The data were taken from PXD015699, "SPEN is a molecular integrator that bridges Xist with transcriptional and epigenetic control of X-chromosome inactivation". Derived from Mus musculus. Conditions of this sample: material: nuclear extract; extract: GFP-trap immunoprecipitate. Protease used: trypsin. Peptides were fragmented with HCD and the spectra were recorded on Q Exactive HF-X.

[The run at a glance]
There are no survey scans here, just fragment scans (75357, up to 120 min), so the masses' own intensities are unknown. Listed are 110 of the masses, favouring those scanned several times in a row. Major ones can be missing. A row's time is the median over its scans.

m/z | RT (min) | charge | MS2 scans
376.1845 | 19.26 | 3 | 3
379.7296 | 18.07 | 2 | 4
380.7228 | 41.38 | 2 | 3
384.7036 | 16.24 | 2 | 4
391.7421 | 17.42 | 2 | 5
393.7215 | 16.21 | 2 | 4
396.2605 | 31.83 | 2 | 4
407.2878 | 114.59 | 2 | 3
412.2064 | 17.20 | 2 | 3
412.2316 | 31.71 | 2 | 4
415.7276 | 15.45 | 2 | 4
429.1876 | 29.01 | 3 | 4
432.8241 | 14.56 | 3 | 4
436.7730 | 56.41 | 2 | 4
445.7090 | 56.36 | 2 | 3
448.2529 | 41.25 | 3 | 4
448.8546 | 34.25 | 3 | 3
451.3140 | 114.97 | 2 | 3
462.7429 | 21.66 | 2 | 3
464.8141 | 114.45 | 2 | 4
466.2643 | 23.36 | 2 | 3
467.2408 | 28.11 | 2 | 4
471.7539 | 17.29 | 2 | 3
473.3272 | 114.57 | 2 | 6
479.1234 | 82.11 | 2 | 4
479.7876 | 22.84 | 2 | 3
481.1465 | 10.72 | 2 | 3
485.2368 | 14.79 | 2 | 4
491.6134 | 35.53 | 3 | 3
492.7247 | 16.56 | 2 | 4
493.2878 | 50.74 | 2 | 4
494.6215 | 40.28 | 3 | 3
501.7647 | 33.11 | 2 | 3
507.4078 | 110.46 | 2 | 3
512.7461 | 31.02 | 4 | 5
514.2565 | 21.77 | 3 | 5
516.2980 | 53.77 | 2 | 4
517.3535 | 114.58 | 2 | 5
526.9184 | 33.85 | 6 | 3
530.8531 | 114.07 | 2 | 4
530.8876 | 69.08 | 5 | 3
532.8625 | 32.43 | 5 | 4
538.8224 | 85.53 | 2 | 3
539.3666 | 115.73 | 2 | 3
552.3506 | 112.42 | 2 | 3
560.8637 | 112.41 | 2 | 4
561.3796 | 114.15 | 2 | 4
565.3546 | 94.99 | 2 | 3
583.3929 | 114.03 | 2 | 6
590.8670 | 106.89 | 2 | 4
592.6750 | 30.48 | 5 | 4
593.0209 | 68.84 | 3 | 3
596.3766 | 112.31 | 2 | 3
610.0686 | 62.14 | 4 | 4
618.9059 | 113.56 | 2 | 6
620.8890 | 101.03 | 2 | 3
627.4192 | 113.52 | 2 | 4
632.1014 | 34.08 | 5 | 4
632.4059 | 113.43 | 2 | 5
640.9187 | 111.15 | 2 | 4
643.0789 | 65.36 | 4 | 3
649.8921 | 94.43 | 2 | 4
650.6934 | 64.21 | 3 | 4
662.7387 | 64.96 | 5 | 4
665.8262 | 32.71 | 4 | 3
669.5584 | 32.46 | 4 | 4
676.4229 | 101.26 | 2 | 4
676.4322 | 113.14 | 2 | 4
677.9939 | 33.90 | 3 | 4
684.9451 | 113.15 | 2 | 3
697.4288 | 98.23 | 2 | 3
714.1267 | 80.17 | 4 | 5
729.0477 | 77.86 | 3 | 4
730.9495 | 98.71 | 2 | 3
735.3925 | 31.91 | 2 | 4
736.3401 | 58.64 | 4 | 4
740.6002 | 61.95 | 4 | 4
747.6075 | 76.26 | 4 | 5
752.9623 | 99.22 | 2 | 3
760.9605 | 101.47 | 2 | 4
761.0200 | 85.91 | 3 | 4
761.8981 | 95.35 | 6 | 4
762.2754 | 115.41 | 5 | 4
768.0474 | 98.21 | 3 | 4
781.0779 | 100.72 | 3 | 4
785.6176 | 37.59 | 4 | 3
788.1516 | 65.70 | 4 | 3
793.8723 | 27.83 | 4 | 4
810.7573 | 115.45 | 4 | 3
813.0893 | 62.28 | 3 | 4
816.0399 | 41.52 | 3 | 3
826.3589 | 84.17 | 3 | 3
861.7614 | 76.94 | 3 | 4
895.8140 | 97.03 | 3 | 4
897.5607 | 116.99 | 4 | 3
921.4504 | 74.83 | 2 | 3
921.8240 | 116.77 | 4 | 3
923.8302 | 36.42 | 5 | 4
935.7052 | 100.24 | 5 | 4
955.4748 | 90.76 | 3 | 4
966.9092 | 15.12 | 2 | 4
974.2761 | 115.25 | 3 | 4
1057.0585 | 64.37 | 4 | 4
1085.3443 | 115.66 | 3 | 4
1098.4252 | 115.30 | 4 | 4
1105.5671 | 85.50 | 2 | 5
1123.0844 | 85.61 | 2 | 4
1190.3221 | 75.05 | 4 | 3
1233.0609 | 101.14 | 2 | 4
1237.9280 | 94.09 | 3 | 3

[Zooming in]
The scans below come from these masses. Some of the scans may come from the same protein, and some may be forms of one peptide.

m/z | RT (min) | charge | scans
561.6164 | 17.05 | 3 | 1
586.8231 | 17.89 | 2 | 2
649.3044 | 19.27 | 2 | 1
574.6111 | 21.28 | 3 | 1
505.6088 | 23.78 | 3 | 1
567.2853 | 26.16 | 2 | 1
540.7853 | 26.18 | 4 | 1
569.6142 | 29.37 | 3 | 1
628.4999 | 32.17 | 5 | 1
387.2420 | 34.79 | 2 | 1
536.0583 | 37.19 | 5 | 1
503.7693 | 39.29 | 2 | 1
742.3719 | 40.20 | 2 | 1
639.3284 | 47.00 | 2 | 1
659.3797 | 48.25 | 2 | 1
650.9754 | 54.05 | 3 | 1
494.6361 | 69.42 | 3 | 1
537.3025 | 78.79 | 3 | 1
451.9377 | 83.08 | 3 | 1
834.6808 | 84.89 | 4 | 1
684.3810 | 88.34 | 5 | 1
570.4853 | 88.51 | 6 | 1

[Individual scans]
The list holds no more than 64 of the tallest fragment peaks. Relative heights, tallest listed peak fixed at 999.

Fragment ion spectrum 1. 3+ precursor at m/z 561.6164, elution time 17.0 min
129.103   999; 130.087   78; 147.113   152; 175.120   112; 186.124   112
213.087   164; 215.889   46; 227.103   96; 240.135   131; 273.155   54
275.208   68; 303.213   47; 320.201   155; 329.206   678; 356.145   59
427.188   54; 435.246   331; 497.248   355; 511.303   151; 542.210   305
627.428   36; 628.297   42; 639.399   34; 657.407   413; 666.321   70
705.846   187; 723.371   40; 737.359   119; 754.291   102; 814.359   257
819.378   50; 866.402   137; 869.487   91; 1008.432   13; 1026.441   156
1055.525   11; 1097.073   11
Rank 1: SGKPEEADPDPREKK
Assignment confidence: high, 90%
Could also be: none found
Protein: Replication termination factor 2 (Rtf2, Q99K95)
Peak annotations:
129.103   999 y1-H2O; 130.087   78 y1-NH3; 147.113   152 y1; 175.120   112 n/a; 186.124   112 internal GK
213.087   164 internal DP; 215.889   46 n/a; 227.103   96 internal PE; 240.135   131 n/a; 273.155   54 b3
275.208   68 y2; 303.213   47 n/a; 320.201   155 y5-H2O^2; 329.206   678 y5^2; 356.145   59 internal PEE
427.188   54 n/a; 435.246   331 y7^2; 497.248   355 n/a; 511.303   151 internal PREK; 542.210   305 internal PEEAD
627.428   36 n/a; 628.297   42 b6; 639.399   34 y5-H2O; 657.407   413 y5; 666.321   70 n/a
705.846   187 y12^2; 723.371   40 n/a; 737.359   119 n/a; 754.291   102 n/a; 814.359   257 b8
819.378   50 n/a; 866.402   137 n/a; 869.487   91 y7; 1008.432   13 b10-H2O; 1026.441   156 b10
1055.525   11 n/a; 1097.073   11 n/a

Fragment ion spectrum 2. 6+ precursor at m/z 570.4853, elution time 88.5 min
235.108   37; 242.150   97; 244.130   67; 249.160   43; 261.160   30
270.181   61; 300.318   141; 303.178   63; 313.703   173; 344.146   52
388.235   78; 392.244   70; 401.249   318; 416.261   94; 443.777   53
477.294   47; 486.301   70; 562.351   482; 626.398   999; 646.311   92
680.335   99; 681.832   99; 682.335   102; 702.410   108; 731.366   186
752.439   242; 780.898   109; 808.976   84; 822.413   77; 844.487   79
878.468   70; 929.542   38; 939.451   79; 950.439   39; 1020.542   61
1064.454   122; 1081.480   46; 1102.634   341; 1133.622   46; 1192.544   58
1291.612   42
Rank 1: AYKQDDDLDKVVAVVAALTTAKPEHLPLLQR
Assignment confidence: high, 90%
Could also be: none found
Protein: Regulator of telomere elongation helicase 1 (Rtel1, Q0VGM9)
Peak annotations:
235.108   37 b2; 242.150   97 internal LQ; 244.130   67 internal DK; 249.160   43 n/a; 261.160   30 n/a
270.181   61 internal VVA; 300.318   141 n/a; 303.178   63 y2; 313.703   173 y5^2; 344.146   52 internal DDL
388.235   78 n/a; 392.244   70 n/a; 401.249   318 n/a; 416.261   94 y3; 443.777   53 n/a
477.294   47 n/a; 486.301   70 n/a; 562.351   482 n/a; 626.398   999 y5; 646.311   92 b11^2
680.335   99 n/a; 681.832   99 n/a; 682.335   102 n/a; 702.410   108 n/a; 731.366   186 b13^2
752.439   242 y13^2; 780.898   109 b14^2; 808.976   84 y14^2; 822.413   77 n/a; 844.487   79 y15^2
878.468   70 n/a; 929.542   38 y17^2; 939.451   79 n/a; 950.439   39 n/a; 1020.542   61 n/a
1064.454   122 b9; 1081.480   46 n/a; 1102.634   341 y9; 1133.622   46 n/a; 1192.544   58 b10
1291.612   42 b11

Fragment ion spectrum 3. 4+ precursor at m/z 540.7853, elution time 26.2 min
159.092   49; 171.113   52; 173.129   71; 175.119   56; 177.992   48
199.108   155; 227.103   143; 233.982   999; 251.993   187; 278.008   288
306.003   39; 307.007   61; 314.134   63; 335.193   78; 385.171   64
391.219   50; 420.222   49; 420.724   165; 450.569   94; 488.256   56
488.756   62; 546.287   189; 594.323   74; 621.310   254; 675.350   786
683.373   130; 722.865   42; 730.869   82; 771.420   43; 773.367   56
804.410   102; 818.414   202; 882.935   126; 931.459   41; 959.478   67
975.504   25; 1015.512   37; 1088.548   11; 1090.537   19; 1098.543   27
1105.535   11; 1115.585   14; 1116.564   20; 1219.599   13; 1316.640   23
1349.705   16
Rank 1: GIKPESAQPHRPTTNPNTSK
Assignment confidence: very high, 99%
Could also be: none found
Protein: Cysteine and glycine-rich protein 2 (Csrp2, P97314)
Peak annotations:
159.092   49 n/a; 171.113   52 b2; 173.129   71 n/a; 175.119   56 n/a; 177.992   48 n/a
199.108   155 internal PT; 227.103   143 internal PE; 233.982   999 n/a; 251.993   187 n/a; 278.008   288 n/a
306.003   39 n/a; 307.007   61 n/a; 314.134   63 internal PES; 335.193   78 y3; 385.171   64 internal PESA
391.219   50 internal PHR; 420.222   49 n/a; 420.724   165 n/a; 450.569   94 y12^3; 488.256   56 n/a
488.756   62 n/a; 546.287   189 y5; 594.323   74 b6-H2O; 621.310   254 y17^3; 675.350   786 y12^2
683.373   130 b7; 722.865   42 n/a; 730.869   82 y13-NH3^2; 771.420   43 n/a; 773.367   56 n/a
804.410   102 n/a; 818.414   202 y15^2; 882.935   126 y16^2; 931.459   41 y17^2; 959.478   67 y9
975.504   25 n/a; 1015.512   37 n/a; 1088.548   11 n/a; 1090.537   19 n/a; 1098.543   27 n/a
1105.535   11 n/a; 1115.585   14 y10; 1116.564   20 n/a; 1219.599   13 n/a; 1316.640   23 n/a
1349.705   16 y12

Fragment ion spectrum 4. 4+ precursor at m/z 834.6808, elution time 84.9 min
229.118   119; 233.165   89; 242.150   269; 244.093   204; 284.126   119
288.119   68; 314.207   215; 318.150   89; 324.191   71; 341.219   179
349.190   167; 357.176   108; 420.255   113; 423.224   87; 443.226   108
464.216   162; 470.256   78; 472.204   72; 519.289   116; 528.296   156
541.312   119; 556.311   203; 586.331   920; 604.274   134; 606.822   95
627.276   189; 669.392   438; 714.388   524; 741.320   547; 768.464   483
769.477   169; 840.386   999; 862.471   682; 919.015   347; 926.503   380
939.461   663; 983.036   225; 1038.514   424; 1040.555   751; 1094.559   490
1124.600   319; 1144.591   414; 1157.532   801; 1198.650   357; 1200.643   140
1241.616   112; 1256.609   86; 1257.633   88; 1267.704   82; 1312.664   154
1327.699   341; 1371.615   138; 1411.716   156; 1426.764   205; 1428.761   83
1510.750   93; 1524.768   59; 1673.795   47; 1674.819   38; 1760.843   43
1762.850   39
Rank 1: AGAKDILVATDVAGRGIDIQDVSMVVNYDMAK
Assignment confidence: very high, 99%
Could also be: none found
Protein: Probable ATP-dependent RNA helicase DDX23 (Ddx23, D3Z0M9)
Peak annotations:
229.118   119 internal DI; 233.165   89 n/a; 242.150   269 internal IQ; 244.093   204 internal QD; 284.126   119 n/a
288.119   68 internal ATD; 314.207   215 n/a; 318.150   89 internal VSM; 324.191   71 n/a; 341.219   179 n/a
349.190   167 y3; 357.176   108 internal DIQ; 420.255   113 b9^2; 423.224   87 n/a; 443.226   108 b5
464.216   162 y4; 470.256   78 n/a; 472.204   72 internal DIQD; 519.289   116 b11-H2O^2; 528.296   156 b11^2
541.312   119 n/a; 556.311   203 b6; 586.331   920 n/a; 604.274   134 n/a; 606.822   95 n/a
627.276   189 y5; 669.392   438 b7; 714.388   524 n/a; 741.320   547 y6; 768.464   483 b8
769.477   169 n/a; 840.386   999 y7; 862.471   682 b18^2; 919.015   347 b19^2; 926.503   380 n/a
939.461   663 y8; 983.036   225 b20^2; 1038.514   424 n/a; 1040.555   751 b21^2; 1094.559   490 n/a
1124.600   319 b23-H2O^2; 1144.591   414 n/a; 1157.532   801 y10; 1198.650   357 n/a; 1200.643   140 n/a
1241.616   112 n/a; 1256.609   86 y11; 1257.633   88 n/a; 1267.704   82 n/a; 1312.664   154 n/a
1327.699   341 n/a; 1371.615   138 y12; 1411.716   156 n/a; 1426.764   205 n/a; 1428.761   83 n/a
1510.750   93 n/a; 1524.768   59 n/a; 1673.795   47 n/a; 1674.819   38 n/a; 1760.843   43 n/a
1762.850   39 n/a

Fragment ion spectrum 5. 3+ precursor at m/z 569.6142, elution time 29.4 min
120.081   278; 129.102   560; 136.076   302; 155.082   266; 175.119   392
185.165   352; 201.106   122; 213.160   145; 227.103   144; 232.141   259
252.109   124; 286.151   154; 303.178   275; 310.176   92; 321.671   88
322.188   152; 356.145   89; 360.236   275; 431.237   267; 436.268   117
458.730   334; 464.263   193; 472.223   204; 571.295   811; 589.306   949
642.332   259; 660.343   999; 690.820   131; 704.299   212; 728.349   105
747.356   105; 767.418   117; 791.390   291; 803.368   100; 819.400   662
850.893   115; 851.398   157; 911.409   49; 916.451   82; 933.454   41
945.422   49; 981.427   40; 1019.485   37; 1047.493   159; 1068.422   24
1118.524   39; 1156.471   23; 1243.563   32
Rank 1: LVNHPEEPMAGTQAGR
Assignment confidence: very high, 99%
Could also be: none found
Protein: Regulator of telomere elongation helicase 1 (Rtel1, Q0VGM9)
Peak annotations:
120.081   278 n/a; 129.102   560 n/a; 136.076   302 n/a; 155.082   266 n/a; 175.119   392 y1
185.165   352 a2; 201.106   122 n/a; 213.160   145 b2; 227.103   144 internal PE; 232.141   259 y2
252.109   124 internal NH; 286.151   154 y3-NH3; 303.178   275 y3; 310.176   92 b3-NH3; 321.671   88 y7-H2O^2
322.188   152 n/a; 356.145   89 internal PEE; 360.236   275 n/a; 431.237   267 y4; 436.268   117 a4
458.730   334 b8^2; 464.263   193 b4; 472.223   204 n/a; 571.295   811 y6-H2O; 589.306   949 y6
642.332   259 y7-H2O; 660.343   999 y7; 690.820   131 y13^2; 704.299   212 n/a; 728.349   105 n/a
747.356   105 n/a; 767.418   117 n/a; 791.390   291 y8; 803.368   100 n/a; 819.400   662 b7
850.893   115 n/a; 851.398   157 n/a; 911.409   49 n/a; 916.451   82 b8; 933.454   41 n/a
945.422   49 n/a; 981.427   40 n/a; 1019.485   37 n/a; 1047.493   159 b9; 1068.422   24 n/a
1118.524   39 b10; 1156.471   23 n/a; 1243.563   32 y12

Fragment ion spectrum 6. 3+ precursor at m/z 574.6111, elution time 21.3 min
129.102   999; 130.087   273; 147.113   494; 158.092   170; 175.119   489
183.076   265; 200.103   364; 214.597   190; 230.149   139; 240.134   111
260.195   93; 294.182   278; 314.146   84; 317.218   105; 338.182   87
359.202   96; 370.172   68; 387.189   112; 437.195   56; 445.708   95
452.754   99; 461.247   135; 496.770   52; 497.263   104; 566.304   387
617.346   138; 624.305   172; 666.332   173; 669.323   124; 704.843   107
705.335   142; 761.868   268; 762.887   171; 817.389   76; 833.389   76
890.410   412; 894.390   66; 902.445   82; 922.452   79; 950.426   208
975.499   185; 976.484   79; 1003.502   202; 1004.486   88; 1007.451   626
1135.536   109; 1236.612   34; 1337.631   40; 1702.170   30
Rank 1: AQNATTKGPNDYSQAR
Assignment confidence: very high, 99%
Could also be: none found
Protein: Melanoma-associated antigen D1 (Maged1, Q9QYH6)
Peak annotations:
129.102   999 n/a; 130.087   273 n/a; 147.113   494 n/a; 158.092   170 y1-NH3; 175.119   489 y1
183.076   265 b2-NH3; 200.103   364 b2; 214.597   190 n/a; 230.149   139 n/a; 240.134   111 n/a
260.195   93 n/a; 294.182   278 n/a; 314.146   84 b3; 317.218   105 n/a; 338.182   87 n/a
359.202   96 n/a; 370.172   68 y6^2; 387.189   112 n/a; 437.195   56 n/a; 445.708   95 n/a
452.754   99 n/a; 461.247   135 y4; 496.770   52 n/a; 497.263   104 n/a; 566.304   387 n/a
617.346   138 n/a; 624.305   172 y5; 666.332   173 n/a; 669.323   124 y12^2; 704.843   107 y13^2
705.335   142 n/a; 761.868   268 y14^2; 762.887   171 n/a; 817.389   76 y15-NH3^2; 833.389   76 n/a
890.410   412 n/a; 894.390   66 n/a; 902.445   82 n/a; 922.452   79 n/a; 950.426   208 y8
975.499   185 n/a; 976.484   79 n/a; 1003.502   202 n/a; 1004.486   88 n/a; 1007.451   626 y9
1135.536   109 y10; 1236.612   34 y11; 1337.631   40 y12; 1702.170   30 n/a

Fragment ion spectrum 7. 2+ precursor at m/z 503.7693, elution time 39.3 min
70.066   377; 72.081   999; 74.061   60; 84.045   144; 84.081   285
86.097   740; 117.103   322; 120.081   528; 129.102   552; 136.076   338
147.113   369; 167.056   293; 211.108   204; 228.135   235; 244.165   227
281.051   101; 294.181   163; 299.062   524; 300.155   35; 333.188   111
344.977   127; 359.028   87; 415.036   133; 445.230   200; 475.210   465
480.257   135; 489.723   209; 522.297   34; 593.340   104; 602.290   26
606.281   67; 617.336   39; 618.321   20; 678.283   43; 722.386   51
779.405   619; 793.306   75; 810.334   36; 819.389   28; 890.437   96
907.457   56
Rank 1: VQGELFASR
Assignment confidence: very high, 99%
Could also be: none found
Protein: Regulator of telomere elongation helicase 1 (Rtel1, Q0VGM9)
Peak annotations:
70.066   377 n/a; 72.081   999 immonium V; 74.061   60 n/a; 84.045   144 immonium E-H2O; 84.081   285 n/a
86.097   740 immonium L/I; 117.103   322 n/a; 120.081   528 immonium F; 129.102   552 n/a; 136.076   338 n/a
147.113   369 n/a; 167.056   293 n/a; 211.108   204 b2-NH3; 228.135   235 b2; 244.165   227 n/a
281.051   101 n/a; 294.181   163 n/a; 299.062   524 n/a; 300.155   35 internal GEL; 333.188   111 y3
344.977   127 n/a; 359.028   87 n/a; 415.036   133 n/a; 445.230   200 y8-H2O^2; 475.210   465 n/a
480.257   135 y4; 489.723   209 n/a; 522.297   34 n/a; 593.340   104 y5; 602.290   26 n/a
606.281   67 n/a; 617.336   39 n/a; 618.321   20 n/a; 678.283   43 n/a; 722.386   51 y6
779.405   619 y7; 793.306   75 n/a; 810.334   36 n/a; 819.389   28 n/a; 890.437   96 y8-NH3
907.457   56 y8

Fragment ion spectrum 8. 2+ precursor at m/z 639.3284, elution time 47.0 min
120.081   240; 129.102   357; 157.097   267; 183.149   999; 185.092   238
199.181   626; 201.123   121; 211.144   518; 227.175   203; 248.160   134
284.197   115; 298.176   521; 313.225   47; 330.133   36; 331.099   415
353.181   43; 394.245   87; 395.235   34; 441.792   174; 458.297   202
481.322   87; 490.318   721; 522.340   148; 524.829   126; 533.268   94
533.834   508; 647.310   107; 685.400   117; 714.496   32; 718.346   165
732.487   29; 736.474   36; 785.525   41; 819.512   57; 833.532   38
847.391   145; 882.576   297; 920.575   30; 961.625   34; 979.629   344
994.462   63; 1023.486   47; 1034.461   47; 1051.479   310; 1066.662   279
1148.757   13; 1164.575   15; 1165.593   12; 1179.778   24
Rank 1: LLGFEANGANGSK
Assignment confidence: very high, 99%
Could also be: none found
Protein: Interferon regulatory factor 2-binding protein 2 (Irf2bp2, E9Q1P8)
Peak annotations:
120.081   240 immonium F; 129.102   357 y1-H2O; 157.097   267 n/a; 183.149   999 n/a; 185.092   238 n/a
199.181   626 a2; 201.123   121 n/a; 211.144   518 n/a; 227.175   203 b2; 248.160   134 n/a
284.197   115 b3; 298.176   521 n/a; 313.225   47 n/a; 330.133   36 n/a; 331.099   415 n/a
353.181   43 n/a; 394.245   87 n/a; 395.235   34 n/a; 441.792   174 n/a; 458.297   202 n/a
481.322   87 n/a; 490.318   721 n/a; 522.340   148 n/a; 524.829   126 n/a; 533.268   94 y6
533.834   508 n/a; 647.310   107 y7; 685.400   117 n/a; 714.496   32 n/a; 718.346   165 y8
732.487   29 n/a; 736.474   36 n/a; 785.525   41 n/a; 819.512   57 n/a; 833.532   38 n/a
847.391   145 y9; 882.576   297 n/a; 920.575   30 n/a; 961.625   34 n/a; 979.629   344 n/a
994.462   63 y10; 1023.486   47 n/a; 1034.461   47 y11-NH3; 1051.479   310 y11; 1066.662   279 n/a
1148.757   13 n/a; 1164.575   15 y12; 1165.593   12 n/a; 1179.778   24 n/a

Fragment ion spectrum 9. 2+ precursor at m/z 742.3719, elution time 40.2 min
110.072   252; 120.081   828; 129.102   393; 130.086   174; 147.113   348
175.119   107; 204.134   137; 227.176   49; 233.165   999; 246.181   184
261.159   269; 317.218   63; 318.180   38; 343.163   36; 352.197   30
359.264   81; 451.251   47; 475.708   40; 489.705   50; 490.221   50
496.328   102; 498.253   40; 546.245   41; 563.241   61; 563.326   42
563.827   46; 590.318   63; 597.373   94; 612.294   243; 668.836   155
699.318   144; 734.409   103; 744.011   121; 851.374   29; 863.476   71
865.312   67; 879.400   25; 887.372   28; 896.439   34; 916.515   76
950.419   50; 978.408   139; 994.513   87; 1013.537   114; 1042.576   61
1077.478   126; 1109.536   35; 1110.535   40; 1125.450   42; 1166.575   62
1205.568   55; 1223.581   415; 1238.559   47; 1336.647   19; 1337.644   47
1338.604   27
Rank 1: FLGGDMEHTHLVK
Assignment confidence: very high, 99%
Could also be: none found
Protein: Protein Red (Ik, Q9Z1M8)
Peak annotations:
110.072   252 immonium H; 120.081   828 immonium F; 129.102   393 y1-H2O; 130.086   174 y1-NH3; 147.113   348 y1
175.119   107 n/a; 204.134   137 n/a; 227.176   49 n/a; 233.165   999 a2; 246.181   184 y2
261.159   269 b2; 317.218   63 n/a; 318.180   38 b3; 343.163   36 internal LGGD; 352.197   30 internal THL
359.264   81 y3; 451.251   47 n/a; 475.708   40 n/a; 489.705   50 n/a; 490.221   50 n/a
496.328   102 y4; 498.253   40 n/a; 546.245   41 n/a; 563.241   61 b10^2; 563.326   42 n/a
563.827   46 n/a; 590.318   63 n/a; 597.373   94 y5; 612.294   243 y11^2; 668.836   155 y12^2
699.318   144 n/a; 734.409   103 n/a; 744.011   121 n/a; 851.374   29 n/a; 863.476   71 y7
865.312   67 n/a; 879.400   25 n/a; 887.372   28 b8; 896.439   34 n/a; 916.515   76 n/a
950.419   50 n/a; 978.408   139 n/a; 994.513   87 y8; 1013.537   114 n/a; 1042.576   61 n/a
1077.478   126 n/a; 1109.536   35 y9; 1110.535   40 y9 iso1; 1125.450   42 n/a; 1166.575   62 n/a
1205.568   55 y11-H2O; 1223.581   415 y11; 1238.559   47 b11; 1336.647   19 n/a; 1337.644   47 b12
1338.604   27 n/a

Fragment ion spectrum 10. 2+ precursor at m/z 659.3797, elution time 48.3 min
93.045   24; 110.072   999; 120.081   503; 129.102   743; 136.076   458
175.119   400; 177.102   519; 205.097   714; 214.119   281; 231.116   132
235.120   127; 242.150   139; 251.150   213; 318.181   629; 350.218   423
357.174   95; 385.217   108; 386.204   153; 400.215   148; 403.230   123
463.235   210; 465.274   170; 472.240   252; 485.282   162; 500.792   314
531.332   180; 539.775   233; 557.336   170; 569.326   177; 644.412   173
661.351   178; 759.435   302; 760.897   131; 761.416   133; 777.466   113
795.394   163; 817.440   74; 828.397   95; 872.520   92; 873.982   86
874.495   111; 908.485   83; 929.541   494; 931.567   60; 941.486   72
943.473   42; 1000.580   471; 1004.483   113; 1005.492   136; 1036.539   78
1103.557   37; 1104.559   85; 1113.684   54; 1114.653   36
Rank 1: GFIAGIDLKQQK
Assignment confidence: very high, 99%
Could also be: none found
Protein: Probable ATP-dependent RNA helicase DDX23 (Ddx23, D3Z0M9)
Peak annotations:
93.045   24 n/a; 110.072   999 n/a; 120.081   503 immonium F; 129.102   743 y1-H2O; 136.076   458 n/a
175.119   400 n/a; 177.102   519 a2; 205.097   714 b2; 214.119   281 n/a; 231.116   132 n/a
235.120   127 n/a; 242.150   139 internal IAG; 251.150   213 n/a; 318.181   629 b3; 350.218   423 n/a
357.174   95 internal AGID; 385.217   108 y3-H2O; 386.204   153 y3-NH3; 400.215   148 n/a; 403.230   123 y3
463.235   210 n/a; 465.274   170 y8^2; 472.240   252 n/a; 485.282   162 n/a; 500.792   314 y9^2
531.332   180 n/a; 539.775   233 n/a; 557.336   170 y10^2; 569.326   177 n/a; 644.412   173 y5
661.351   178 n/a; 759.435   302 y6; 760.897   131 n/a; 761.416   133 n/a; 777.466   113 n/a
795.394   163 n/a; 817.440   74 n/a; 828.397   95 n/a; 872.520   92 y7; 873.982   86 n/a
874.495   111 n/a; 908.485   83 n/a; 929.541   494 y8; 931.567   60 n/a; 941.486   72 n/a
943.473   42 n/a; 1000.580   471 y9; 1004.483   113 n/a; 1005.492   136 n/a; 1036.539   78 n/a
1103.557   37 n/a; 1104.559   85 n/a; 1113.684   54 n/a; 1114.653   36 n/a

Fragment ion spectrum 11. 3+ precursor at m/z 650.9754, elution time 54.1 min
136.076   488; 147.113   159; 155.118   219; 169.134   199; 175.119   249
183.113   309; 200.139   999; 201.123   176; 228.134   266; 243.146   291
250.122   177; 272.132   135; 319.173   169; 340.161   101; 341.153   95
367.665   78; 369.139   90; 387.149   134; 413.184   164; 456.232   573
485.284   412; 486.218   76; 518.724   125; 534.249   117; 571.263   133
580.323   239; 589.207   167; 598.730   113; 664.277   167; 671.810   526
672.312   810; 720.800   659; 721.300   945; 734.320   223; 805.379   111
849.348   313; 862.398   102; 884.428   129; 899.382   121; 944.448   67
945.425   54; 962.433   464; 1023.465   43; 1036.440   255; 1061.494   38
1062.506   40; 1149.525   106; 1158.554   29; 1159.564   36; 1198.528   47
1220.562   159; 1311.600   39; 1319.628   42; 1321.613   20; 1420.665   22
Rank 1: NLDSTTVAIHDEEIYCK
Assignment confidence: very high, 99%
Could also be: none found
Protein: Cysteine and glycine-rich protein 2 (Csrp2, P97314)
Peak annotations:
136.076   488 immonium Y; 147.113   159 y1; 155.118   219 n/a; 169.134   199 n/a; 175.119   249 n/a
183.113   309 n/a; 200.139   999 a2; 201.123   176 n/a; 228.134   266 b2; 243.146   291 n/a
250.122   177 y2; 272.132   135 n/a; 319.173   169 n/a; 340.161   101 n/a; 341.153   95 n/a
367.665   78 n/a; 369.139   90 n/a; 387.149   134 n/a; 413.184   164 y3; 456.232   573 n/a
485.284   412 n/a; 486.218   76 n/a; 518.724   125 y8^2; 534.249   117 n/a; 571.263   133 n/a
580.323   239 n/a; 589.207   167 n/a; 598.730   113 n/a; 664.277   167 n/a; 671.810   526 n/a
672.312   810 n/a; 720.800   659 n/a; 721.300   945 n/a; 734.320   223 n/a; 805.379   111 n/a
849.348   313 n/a; 862.398   102 y15^2; 884.428   129 n/a; 899.382   121 y7; 944.448   67 n/a
945.425   54 n/a; 962.433   464 n/a; 1023.465   43 n/a; 1036.440   255 y8; 1061.494   38 n/a
1062.506   40 n/a; 1149.525   106 y9; 1158.554   29 n/a; 1159.564   36 n/a; 1198.528   47 n/a
1220.562   159 y10; 1311.600   39 n/a; 1319.628   42 y11; 1321.613   20 n/a; 1420.665   22 y12

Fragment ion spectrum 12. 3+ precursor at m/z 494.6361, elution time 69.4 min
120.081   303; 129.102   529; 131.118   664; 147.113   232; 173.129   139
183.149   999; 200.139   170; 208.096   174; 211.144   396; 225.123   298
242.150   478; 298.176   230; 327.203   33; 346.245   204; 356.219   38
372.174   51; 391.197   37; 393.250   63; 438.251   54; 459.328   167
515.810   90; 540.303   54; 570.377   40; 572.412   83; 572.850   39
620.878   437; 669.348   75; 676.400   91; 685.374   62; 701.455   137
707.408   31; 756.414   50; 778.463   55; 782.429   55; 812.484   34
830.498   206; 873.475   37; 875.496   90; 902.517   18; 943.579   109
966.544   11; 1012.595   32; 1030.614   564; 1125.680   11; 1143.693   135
Rank 1: IQPLSLEELLAKK
Assignment confidence: very high, 99%
Could also be: none found
Protein: Probable ATP-dependent RNA helicase DDX23 (Ddx23, D3Z0M9)
Peak annotations:
120.081   303 n/a; 129.102   529 y1-H2O; 131.118   664 n/a; 147.113   232 y1; 173.129   139 n/a
183.149   999 internal PL-CO; 200.139   170 internal AK; 208.096   174 n/a; 211.144   396 internal PL; 225.123   298 b2-NH3
242.150   478 b2; 298.176   230 internal PLS; 327.203   33 n/a; 346.245   204 y3; 356.219   38 internal ELL
372.174   51 internal LEE; 391.197   37 n/a; 393.250   63 n/a; 438.251   54 n/a; 459.328   167 y4
515.810   90 y9^2; 540.303   54 internal PLSLE; 570.377   40 n/a; 572.412   83 y5; 572.850   39 n/a
620.878   437 y11^2; 669.348   75 internal PLSLEE; 676.400   91 y12-NH3^2; 685.374   62 n/a; 701.455   137 y6
707.408   31 n/a; 756.414   50 n/a; 778.463   55 n/a; 782.429   55 n/a; 812.484   34 y7-H2O
830.498   206 y7; 873.475   37 n/a; 875.496   90 n/a; 902.517   18 n/a; 943.579   109 y8
966.544   11 n/a; 1012.595   32 y9-H2O; 1030.614   564 y9; 1125.680   11 y10-H2O; 1143.693   135 y10

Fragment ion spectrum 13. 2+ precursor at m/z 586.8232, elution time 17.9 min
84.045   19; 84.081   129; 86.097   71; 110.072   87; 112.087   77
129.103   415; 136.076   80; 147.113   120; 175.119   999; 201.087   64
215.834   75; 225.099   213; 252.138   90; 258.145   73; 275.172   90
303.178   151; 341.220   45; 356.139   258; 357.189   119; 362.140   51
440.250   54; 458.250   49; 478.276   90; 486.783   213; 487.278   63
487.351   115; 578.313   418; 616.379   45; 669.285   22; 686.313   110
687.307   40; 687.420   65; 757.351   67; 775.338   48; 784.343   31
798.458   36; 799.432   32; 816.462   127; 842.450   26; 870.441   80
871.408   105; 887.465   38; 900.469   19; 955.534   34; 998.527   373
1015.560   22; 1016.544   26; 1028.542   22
Rank 1: AEREAEALKR
Assignment confidence: very high, 99%
Could also be: none found
Protein: Probable ATP-dependent RNA helicase DDX23 (Ddx23, D3Z0M9)
Peak annotations:
84.045   19 immonium E-H2O; 84.081   129 immonium K-NH3; 86.097   71 immonium L/I; 110.072   87 n/a; 112.087   77 immonium R-NH3
129.103   415 n/a; 136.076   80 n/a; 147.113   120 n/a; 175.119   999 y1; 201.087   64 b2
215.834   75 n/a; 225.099   213 n/a; 252.138   90 n/a; 258.145   73 n/a; 275.172   90 n/a
303.178   151 n/a; 341.220   45 n/a; 356.139   258 n/a; 357.189   119 b3; 362.140   51 n/a
440.250   54 n/a; 458.250   49 n/a; 478.276   90 y8-NH3^2; 486.783   213 y8^2; 487.278   63 n/a
487.351   115 n/a; 578.313   418 prec-NH3^2; 616.379   45 y5; 669.285   22 b6-NH3; 686.313   110 b6
687.307   40 n/a; 687.420   65 y6; 757.351   67 b7; 775.338   48 n/a; 784.343   31 n/a
798.458   36 y7-H2O; 799.432   32 y7-NH3; 816.462   127 y7; 842.450   26 n/a; 870.441   80 b8
871.408   105 n/a; 887.465   38 n/a; 900.469   19 n/a; 955.534   34 y8-NH3; 998.527   373 b9
1015.560   22 n/a; 1016.544   26 n/a; 1028.542   22 n/a

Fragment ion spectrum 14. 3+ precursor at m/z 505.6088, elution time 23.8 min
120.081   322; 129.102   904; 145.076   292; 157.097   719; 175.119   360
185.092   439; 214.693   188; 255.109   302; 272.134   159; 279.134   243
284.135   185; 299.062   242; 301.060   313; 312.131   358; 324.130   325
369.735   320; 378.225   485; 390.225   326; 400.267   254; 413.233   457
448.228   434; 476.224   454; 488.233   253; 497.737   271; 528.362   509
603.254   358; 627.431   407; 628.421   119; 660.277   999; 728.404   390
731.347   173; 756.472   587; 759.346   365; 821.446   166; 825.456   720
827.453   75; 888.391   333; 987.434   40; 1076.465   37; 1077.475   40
Rank 1: RMEADGVEVKRPK
Assignment confidence: very high, 99%
Could also be: none found
Protein: Protein Red (Ik, Q9Z1M8)
Peak annotations:
120.081   322 n/a; 129.102   904 y1-H2O; 145.076   292 n/a; 157.097   719 n/a; 175.119   360 n/a
185.092   439 n/a; 214.693   188 n/a; 255.109   302 n/a; 272.134   159 n/a; 279.134   243 n/a
284.135   185 n/a; 299.062   242 n/a; 301.060   313 n/a; 312.131   358 n/a; 324.130   325 n/a
369.735   320 y6-H2O^2; 378.225   485 n/a; 390.225   326 n/a; 400.267   254 y3; 413.233   457 n/a
448.228   434 n/a; 476.224   454 n/a; 488.233   253 b4; 497.737   271 n/a; 528.362   509 y4
603.254   358 b5; 627.431   407 y5; 628.421   119 n/a; 660.277   999 b6; 728.404   390 n/a
731.347   173 a7; 756.472   587 y6; 759.346   365 b7; 821.446   166 n/a; 825.456   720 n/a
827.453   75 n/a; 888.391   333 b8; 987.434   40 n/a; 1076.465   37 n/a; 1077.475   40 n/a

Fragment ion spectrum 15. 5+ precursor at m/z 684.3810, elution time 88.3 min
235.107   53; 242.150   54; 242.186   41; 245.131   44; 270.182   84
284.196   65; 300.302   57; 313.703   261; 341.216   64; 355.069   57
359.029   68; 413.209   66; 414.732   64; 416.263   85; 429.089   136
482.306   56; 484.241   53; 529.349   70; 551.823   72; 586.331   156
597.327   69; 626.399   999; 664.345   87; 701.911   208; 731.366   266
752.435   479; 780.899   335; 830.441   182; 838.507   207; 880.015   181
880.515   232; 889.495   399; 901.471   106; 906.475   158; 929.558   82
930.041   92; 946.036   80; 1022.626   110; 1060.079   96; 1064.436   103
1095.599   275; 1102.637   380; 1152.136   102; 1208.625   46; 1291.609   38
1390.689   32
Same neutral mass as scan 2, at another charge and at about the same time. Shared peaks include scan 2's b13^2, b14^2, y3, y5, y5^2, y9, y13^2 and y17^2.
Rank 1: AYKQDDDLDKVVAVVAALTTAKPEHLPLLQR
Assignment confidence: high, 90%
Could also be: none found
Protein: Regulator of telomere elongation helicase 1 (Rtel1, Q0VGM9)
Peak annotations:
235.107   53 b2; 242.150   54 internal LQ; 242.186   41 n/a; 245.131   44 n/a; 270.182   84 internal VVA
284.196   65 n/a; 300.302   57 n/a; 313.703   261 y5^2; 341.216   64 internal AVVA; 355.069   57 n/a
359.029   68 n/a; 413.209   66 n/a; 414.732   64 n/a; 416.263   85 y3; 429.089   136 n/a
482.306   56 n/a; 484.241   53 n/a; 529.349   70 y4; 551.823   72 y9^2; 586.331   156 n/a
597.327   69 n/a; 626.399   999 y5; 664.345   87 n/a; 701.911   208 y12^2; 731.366   266 b13^2
752.435   479 y13^2; 780.899   335 b14^2; 830.441   182 b15^2; 838.507   207 n/a; 880.015   181 y16^2
880.515   232 y16^2 iso1; 889.495   399 n/a; 901.471   106 b17^2; 906.475   158 n/a; 929.558   82 y17^2
930.041   92 n/a; 946.036   80 n/a; 1022.626   110 n/a; 1060.079   96 n/a; 1064.436   103 n/a
1095.599   275 n/a; 1102.637   380 y9; 1152.136   102 n/a; 1208.625   46 n/a; 1291.609   38 b11
1390.689   32 b12

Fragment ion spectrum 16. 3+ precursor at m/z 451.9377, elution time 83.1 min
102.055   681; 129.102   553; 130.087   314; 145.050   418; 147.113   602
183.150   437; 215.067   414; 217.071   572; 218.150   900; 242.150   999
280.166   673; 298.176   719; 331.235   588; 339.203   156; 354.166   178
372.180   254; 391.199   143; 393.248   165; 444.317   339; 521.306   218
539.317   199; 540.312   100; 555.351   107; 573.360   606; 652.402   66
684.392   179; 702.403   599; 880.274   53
Against scan 12, this peptide measures about 128.10 Da lighter. Shared peaks include scan 12's b2 and y1. Shifted by that mass: scan 12's y3 to 218.150 (y2 here), y4 to 331.235 (y3 here), y5 to 444.317 (y4 here), y6 to 573.360 (y5 here), y7 to 702.403 (y6 here).
Rank 1: IQPLSLEELLAK
Assignment confidence: very high, 99%
Could also be: none found
Protein: Probable ATP-dependent RNA helicase DDX23 (Ddx23, D3Z0M9)
Peak annotations:
102.055   681 immonium E; 129.102   553 y1-H2O; 130.087   314 y1-NH3; 145.050   418 n/a; 147.113   602 y1
183.150   437 n/a; 215.067   414 n/a; 217.071   572 n/a; 218.150   900 y2; 242.150   999 b2
280.166   673 internal PLS-H2O; 298.176   719 internal PLS; 331.235   588 y3; 339.203   156 b3; 354.166   178 n/a
372.180   254 n/a; 391.199   143 n/a; 393.248   165 n/a; 444.317   339 y4; 521.306   218 b5-H2O
539.317   199 b5; 540.312   100 n/a; 555.351   107 y5-H2O; 573.360   606 y5; 652.402   66 b6
684.392   179 y6-H2O; 702.403   599 y6; 880.274   53 n/a

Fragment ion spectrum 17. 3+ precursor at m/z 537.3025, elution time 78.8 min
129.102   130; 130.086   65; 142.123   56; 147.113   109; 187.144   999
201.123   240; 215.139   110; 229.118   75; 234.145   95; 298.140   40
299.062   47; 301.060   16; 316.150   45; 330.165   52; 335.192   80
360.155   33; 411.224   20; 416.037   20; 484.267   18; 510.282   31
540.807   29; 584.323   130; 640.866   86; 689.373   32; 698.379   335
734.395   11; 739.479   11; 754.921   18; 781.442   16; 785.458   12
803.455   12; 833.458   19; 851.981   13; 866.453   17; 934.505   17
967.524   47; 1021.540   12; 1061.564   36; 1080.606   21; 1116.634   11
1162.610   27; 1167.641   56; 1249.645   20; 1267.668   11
Rank 1: TIDIQSKYWKSIK
Assignment confidence: high, 85%
Could also be: something else - very low, 15%
Protein: Histone deacetylase (Hdac9, A0A1B0GSQ5)
Peak annotations:
129.102   130 y1-H2O; 130.086   65 y1-NH3; 142.123   56 n/a; 147.113   109 y1; 187.144   999 a2
201.123   240 internal SI; 215.139   110 b2; 229.118   75 internal ID; 234.145   95 n/a; 298.140   40 n/a
299.062   47 n/a; 301.060   16 n/a; 316.150   45 n/a; 330.165   52 b3; 335.192   80 n/a
360.155   33 n/a; 411.224   20 n/a; 416.037   20 n/a; 484.267   18 n/a; 510.282   31 n/a
540.807   29 n/a; 584.323   130 y9^2; 640.866   86 y10^2; 689.373   32 y11-H2O^2; 698.379   335 y11^2
734.395   11 n/a; 739.479   11 n/a; 754.921   18 y12^2; 781.442   16 n/a; 785.458   12 n/a
803.455   12 n/a; 833.458   19 n/a; 851.981   13 n/a; 866.453   17 n/a; 934.505   17 n/a
967.524   47 n/a; 1021.540   12 n/a; 1061.564   36 n/a; 1080.606   21 n/a; 1116.634   11 n/a
1162.610   27 n/a; 1167.641   56 y9; 1249.645   20 n/a; 1267.668   11 n/a

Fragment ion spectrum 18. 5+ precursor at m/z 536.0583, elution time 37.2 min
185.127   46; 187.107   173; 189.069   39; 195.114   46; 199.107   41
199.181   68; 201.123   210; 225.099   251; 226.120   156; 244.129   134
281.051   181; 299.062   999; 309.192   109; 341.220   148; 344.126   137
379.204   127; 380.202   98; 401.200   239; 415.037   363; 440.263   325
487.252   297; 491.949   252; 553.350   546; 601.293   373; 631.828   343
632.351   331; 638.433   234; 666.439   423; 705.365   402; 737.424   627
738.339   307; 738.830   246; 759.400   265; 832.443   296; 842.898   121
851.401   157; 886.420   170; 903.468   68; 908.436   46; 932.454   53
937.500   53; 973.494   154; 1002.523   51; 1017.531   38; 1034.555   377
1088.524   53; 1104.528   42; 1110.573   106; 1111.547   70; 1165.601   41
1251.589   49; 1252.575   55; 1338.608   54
Rank 1: HSYFEKPKVDDEPMDVDKGPGSAK
Assignment confidence: high, 90%
Could also be: none found
Protein: Protein Red (Ik, Q9Z1M8)
Peak annotations:
185.127   46 n/a; 187.107   173 n/a; 189.069   39 n/a; 195.114   46 n/a; 199.107   41 n/a
199.181   68 n/a; 201.123   210 y2-NH3; 225.099   251 b2; 226.120   156 n/a; 244.129   134 n/a
281.051   181 n/a; 299.062   999 n/a; 309.192   109 n/a; 341.220   148 n/a; 344.126   137 internal PMD
379.204   127 n/a; 380.202   98 y8^2; 401.200   239 y12^3; 415.037   363 n/a; 440.263   325 n/a
487.252   297 y10^2; 491.949   252 n/a; 553.350   546 n/a; 601.293   373 y12^2; 631.828   343 n/a
632.351   331 n/a; 638.433   234 n/a; 666.439   423 n/a; 705.365   402 n/a; 737.424   627 n/a
738.339   307 b12^2; 738.830   246 n/a; 759.400   265 y8; 832.443   296 n/a; 842.898   121 n/a
851.401   157 n/a; 886.420   170 n/a; 903.468   68 n/a; 908.436   46 n/a; 932.454   53 n/a
937.500   53 n/a; 973.494   154 y10; 1002.523   51 n/a; 1017.531   38 b8; 1034.555   377 n/a
1088.524   53 n/a; 1104.528   42 y11; 1110.573   106 n/a; 1111.547   70 n/a; 1165.601   41 n/a
1251.589   49 n/a; 1252.575   55 n/a; 1338.608   54 n/a

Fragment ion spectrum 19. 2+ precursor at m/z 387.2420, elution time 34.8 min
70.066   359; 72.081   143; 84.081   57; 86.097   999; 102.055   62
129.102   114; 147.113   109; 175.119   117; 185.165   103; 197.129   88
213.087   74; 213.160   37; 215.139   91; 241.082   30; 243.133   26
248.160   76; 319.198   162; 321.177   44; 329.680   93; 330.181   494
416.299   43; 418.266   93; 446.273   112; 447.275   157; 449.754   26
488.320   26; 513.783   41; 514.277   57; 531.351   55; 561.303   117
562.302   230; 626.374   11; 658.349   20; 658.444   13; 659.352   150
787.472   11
Rank 1: ELLVATK
Assignment confidence: very high, 99%
Could also be: none found
Protein: Menin (Men1, O88559)
Peak annotations:
70.066   359 n/a; 72.081   143 immonium V; 84.081   57 immonium K-NH3; 86.097   999 immonium L/I; 102.055   62 a1
129.102   114 y1-H2O; 147.113   109 y1; 175.119   117 n/a; 185.165   103 internal LV-CO; 197.129   88 n/a
213.087   74 n/a; 213.160   37 internal LV; 215.139   91 a2; 241.082   30 n/a; 243.133   26 b2
248.160   76 y2; 319.198   162 y3; 321.177   44 n/a; 329.680   93 n/a; 330.181   494 n/a
416.299   43 n/a; 418.266   93 y4; 446.273   112 n/a; 447.275   157 n/a; 449.754   26 n/a
488.320   26 n/a; 513.783   41 n/a; 514.277   57 n/a; 531.351   55 y5; 561.303   117 n/a
562.302   230 n/a; 626.374   11 n/a; 658.349   20 n/a; 658.444   13 n/a; 659.352   150 n/a
787.472   11 n/a

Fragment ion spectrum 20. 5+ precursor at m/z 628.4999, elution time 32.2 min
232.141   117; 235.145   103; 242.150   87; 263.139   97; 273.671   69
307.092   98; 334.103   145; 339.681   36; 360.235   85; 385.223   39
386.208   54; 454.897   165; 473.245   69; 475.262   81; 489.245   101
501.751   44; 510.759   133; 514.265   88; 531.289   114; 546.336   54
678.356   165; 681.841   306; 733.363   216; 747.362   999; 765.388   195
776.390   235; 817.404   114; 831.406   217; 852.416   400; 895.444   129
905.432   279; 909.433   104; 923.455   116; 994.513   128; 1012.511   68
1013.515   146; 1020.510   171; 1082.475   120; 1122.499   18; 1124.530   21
Rank 1: no reliable match

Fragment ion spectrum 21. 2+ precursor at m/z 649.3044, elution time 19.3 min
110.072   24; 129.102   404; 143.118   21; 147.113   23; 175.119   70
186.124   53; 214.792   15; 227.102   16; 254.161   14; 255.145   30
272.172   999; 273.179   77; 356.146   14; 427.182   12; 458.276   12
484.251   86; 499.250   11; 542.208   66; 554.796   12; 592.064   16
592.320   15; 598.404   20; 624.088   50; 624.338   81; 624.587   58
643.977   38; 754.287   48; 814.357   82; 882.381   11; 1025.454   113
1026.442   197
Against scan 1, this peptide measures about 385.23 Da lighter. Shared peaks include scan 1's b8 and b10. Moved by the same mass: scan 1's y5 to 272.172 (y2 here), y7 to 484.251 (y4 here).
Rank 1: SGKPEEADPDPR
Assignment confidence: high, 90%
Could also be: none found
Protein: Replication termination factor 2 (Rtf2, Q99K95)
Peak annotations:
110.072   24 n/a; 129.102   404 n/a; 143.118   21 n/a; 147.113   23 n/a; 175.119   70 y1
186.124   53 internal GK; 214.792   15 n/a; 227.102   16 internal PE; 254.161   14 y2-H2O; 255.145   30 b3-H2O
272.172   999 y2; 273.179   77 n/a; 356.146   14 internal PEE; 427.182   12 internal PEEA; 458.276   12 n/a
484.251   86 y4; 499.250   11 b5; 542.208   66 internal PEEAD; 554.796   12 n/a; 592.064   16 n/a
592.320   15 n/a; 598.404   20 n/a; 624.088   50 n/a; 624.338   81 n/a; 624.587   58 n/a
643.977   38 n/a; 754.287   48 n/a; 814.357   82 b8; 882.381   11 n/a; 1025.454   113 y9
1026.442   197 b10

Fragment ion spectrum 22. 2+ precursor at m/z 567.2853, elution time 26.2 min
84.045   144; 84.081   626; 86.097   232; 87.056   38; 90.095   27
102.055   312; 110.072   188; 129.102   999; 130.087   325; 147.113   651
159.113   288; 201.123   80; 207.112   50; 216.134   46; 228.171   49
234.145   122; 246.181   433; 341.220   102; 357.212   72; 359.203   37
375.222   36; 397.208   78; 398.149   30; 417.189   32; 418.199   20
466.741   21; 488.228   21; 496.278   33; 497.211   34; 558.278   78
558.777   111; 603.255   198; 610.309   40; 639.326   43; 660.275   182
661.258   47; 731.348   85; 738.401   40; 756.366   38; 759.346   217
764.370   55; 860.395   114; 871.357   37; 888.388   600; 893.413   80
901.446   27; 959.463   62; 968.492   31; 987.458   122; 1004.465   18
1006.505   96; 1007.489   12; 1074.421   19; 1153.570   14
Relative to scan 14, this peptide measures about 381.25 Da lighter. Recurring here: scan 14's b4, b5, b6, b7 and b8. Moved by the same mass: scan 14's y4 to 147.113 (y1 here), y5 to 246.181 (y2 here), y6 to 375.222 (y3 here).
Rank 1: RMEADGVEVK
Assignment confidence: very high, 99%
Could also be: none found
Protein: Protein Red (Ik, Q9Z1M8)
Peak annotations:
84.045   144 immonium E-H2O; 84.081   626 immonium K-NH3; 86.097   232 n/a; 87.056   38 n/a; 90.095   27 n/a
102.055   312 immonium E; 110.072   188 n/a; 129.102   999 y1-H2O; 130.087   325 y1-NH3; 147.113   651 y1
159.113   288 n/a; 201.123   80 n/a; 207.112   50 n/a; 216.134   46 n/a; 228.171   49 y2-H2O
234.145   122 n/a; 246.181   433 y2; 341.220   102 n/a; 357.212   72 y3-H2O; 359.203   37 n/a
375.222   36 y3; 397.208   78 n/a; 398.149   30 n/a; 417.189   32 b3; 418.199   20 n/a
466.741   21 n/a; 488.228   21 b4; 496.278   33 n/a; 497.211   34 n/a; 558.278   78 prec-H2O^2
558.777   111 prec-NH3^2; 603.255   198 b5; 610.309   40 n/a; 639.326   43 n/a; 660.275   182 b6
661.258   47 n/a; 731.348   85 a7; 738.401   40 n/a; 756.366   38 n/a; 759.346   217 b7
764.370   55 n/a; 860.395   114 a8; 871.357   37 b8-NH3; 888.388   600 b8; 893.413   80 n/a
901.446   27 n/a; 959.463   62 a9; 968.492   31 n/a; 987.458   122 b9; 1004.465   18 n/a
1006.505   96 n/a; 1007.489   12 n/a; 1074.421   19 n/a; 1153.570   14 n/a

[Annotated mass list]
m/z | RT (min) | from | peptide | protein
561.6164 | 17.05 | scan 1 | SGKPEEADPDPREKK | Rtf2
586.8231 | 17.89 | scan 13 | AEREAEALKR | Ddx23
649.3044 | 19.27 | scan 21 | SGKPEEADPDPR | Rtf2
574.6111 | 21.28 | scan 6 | AQNATTKGPNDYSQAR | Maged1
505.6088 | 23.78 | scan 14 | RMEADGVEVKRPK | Ik
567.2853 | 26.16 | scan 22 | RMEADGVEVK | Ik
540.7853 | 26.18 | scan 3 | GIKPESAQPHRPTTNPNTSK | Csrp2
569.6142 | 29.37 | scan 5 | LVNHPEEPMAGTQAGR | Rtel1
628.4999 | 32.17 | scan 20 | unknown | -
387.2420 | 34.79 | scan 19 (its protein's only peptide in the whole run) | ELLVATK | Men1 (rests on one peptide)
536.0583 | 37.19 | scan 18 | HSYFEKPKVDDEPMDVDKGPGSAK | Ik
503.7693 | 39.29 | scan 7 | VQGELFASR | Rtel1
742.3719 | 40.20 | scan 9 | FLGGDMEHTHLVK | Ik
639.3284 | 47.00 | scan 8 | LLGFEANGANGSK | Irf2bp2
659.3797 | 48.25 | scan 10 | GFIAGIDLKQQK | Ddx23
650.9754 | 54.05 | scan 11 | NLDSTTVAIHDEEIYCK | Csrp2
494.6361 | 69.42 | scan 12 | IQPLSLEELLAKK | Ddx23
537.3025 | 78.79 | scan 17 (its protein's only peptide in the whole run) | TIDIQSKYWKSIK | Hdac9 (rests on one peptide)
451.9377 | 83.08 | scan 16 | IQPLSLEELLAK | Ddx23
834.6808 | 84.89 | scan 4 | AGAKDILVATDVAGRGIDIQDVSMVVNYDMAK | Ddx23
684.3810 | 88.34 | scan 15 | AYKQDDDLDKVVAVVAALTTAKPEHLPLLQR | Rtel1
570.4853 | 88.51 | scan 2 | AYKQDDDLDKVVAVVAALTTAKPEHLPLLQR | Rtel1

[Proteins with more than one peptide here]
- Scans 1 and 21: 2 peptides of Replication termination factor 2 (Rtf2, Q99K95). These scans cover residues 226-240 of its 307 residues.
- Scans 2, 5, 7 and 15: 3 peptides of Regulator of telomere elongation helicase 1 (Rtel1, Q0VGM9). These scans cover residues 76-84, 880-895 and 1065-1095 of its 1203 residues.
- Scans 3 and 11: 2 peptides of Cysteine and glycine-rich protein 2 (Csrp2, P97314). These scans cover residues 43-59 and 89-108 of its 193 residues.
- Scans 4, 10, 12, 13 and 16: 5 peptides of Probable ATP-dependent RNA helicase DDX23 (Ddx23, D3Z0M9). These scans cover residues 138-150, 166-175, 301-312 and 711-742 of its 819 residues.
- Scans 9, 14, 18 and 22: 4 peptides of Protein Red (Ik, Q9Z1M8). These scans cover residues 152-164, 381-404 and 544-556 of its 557 residues.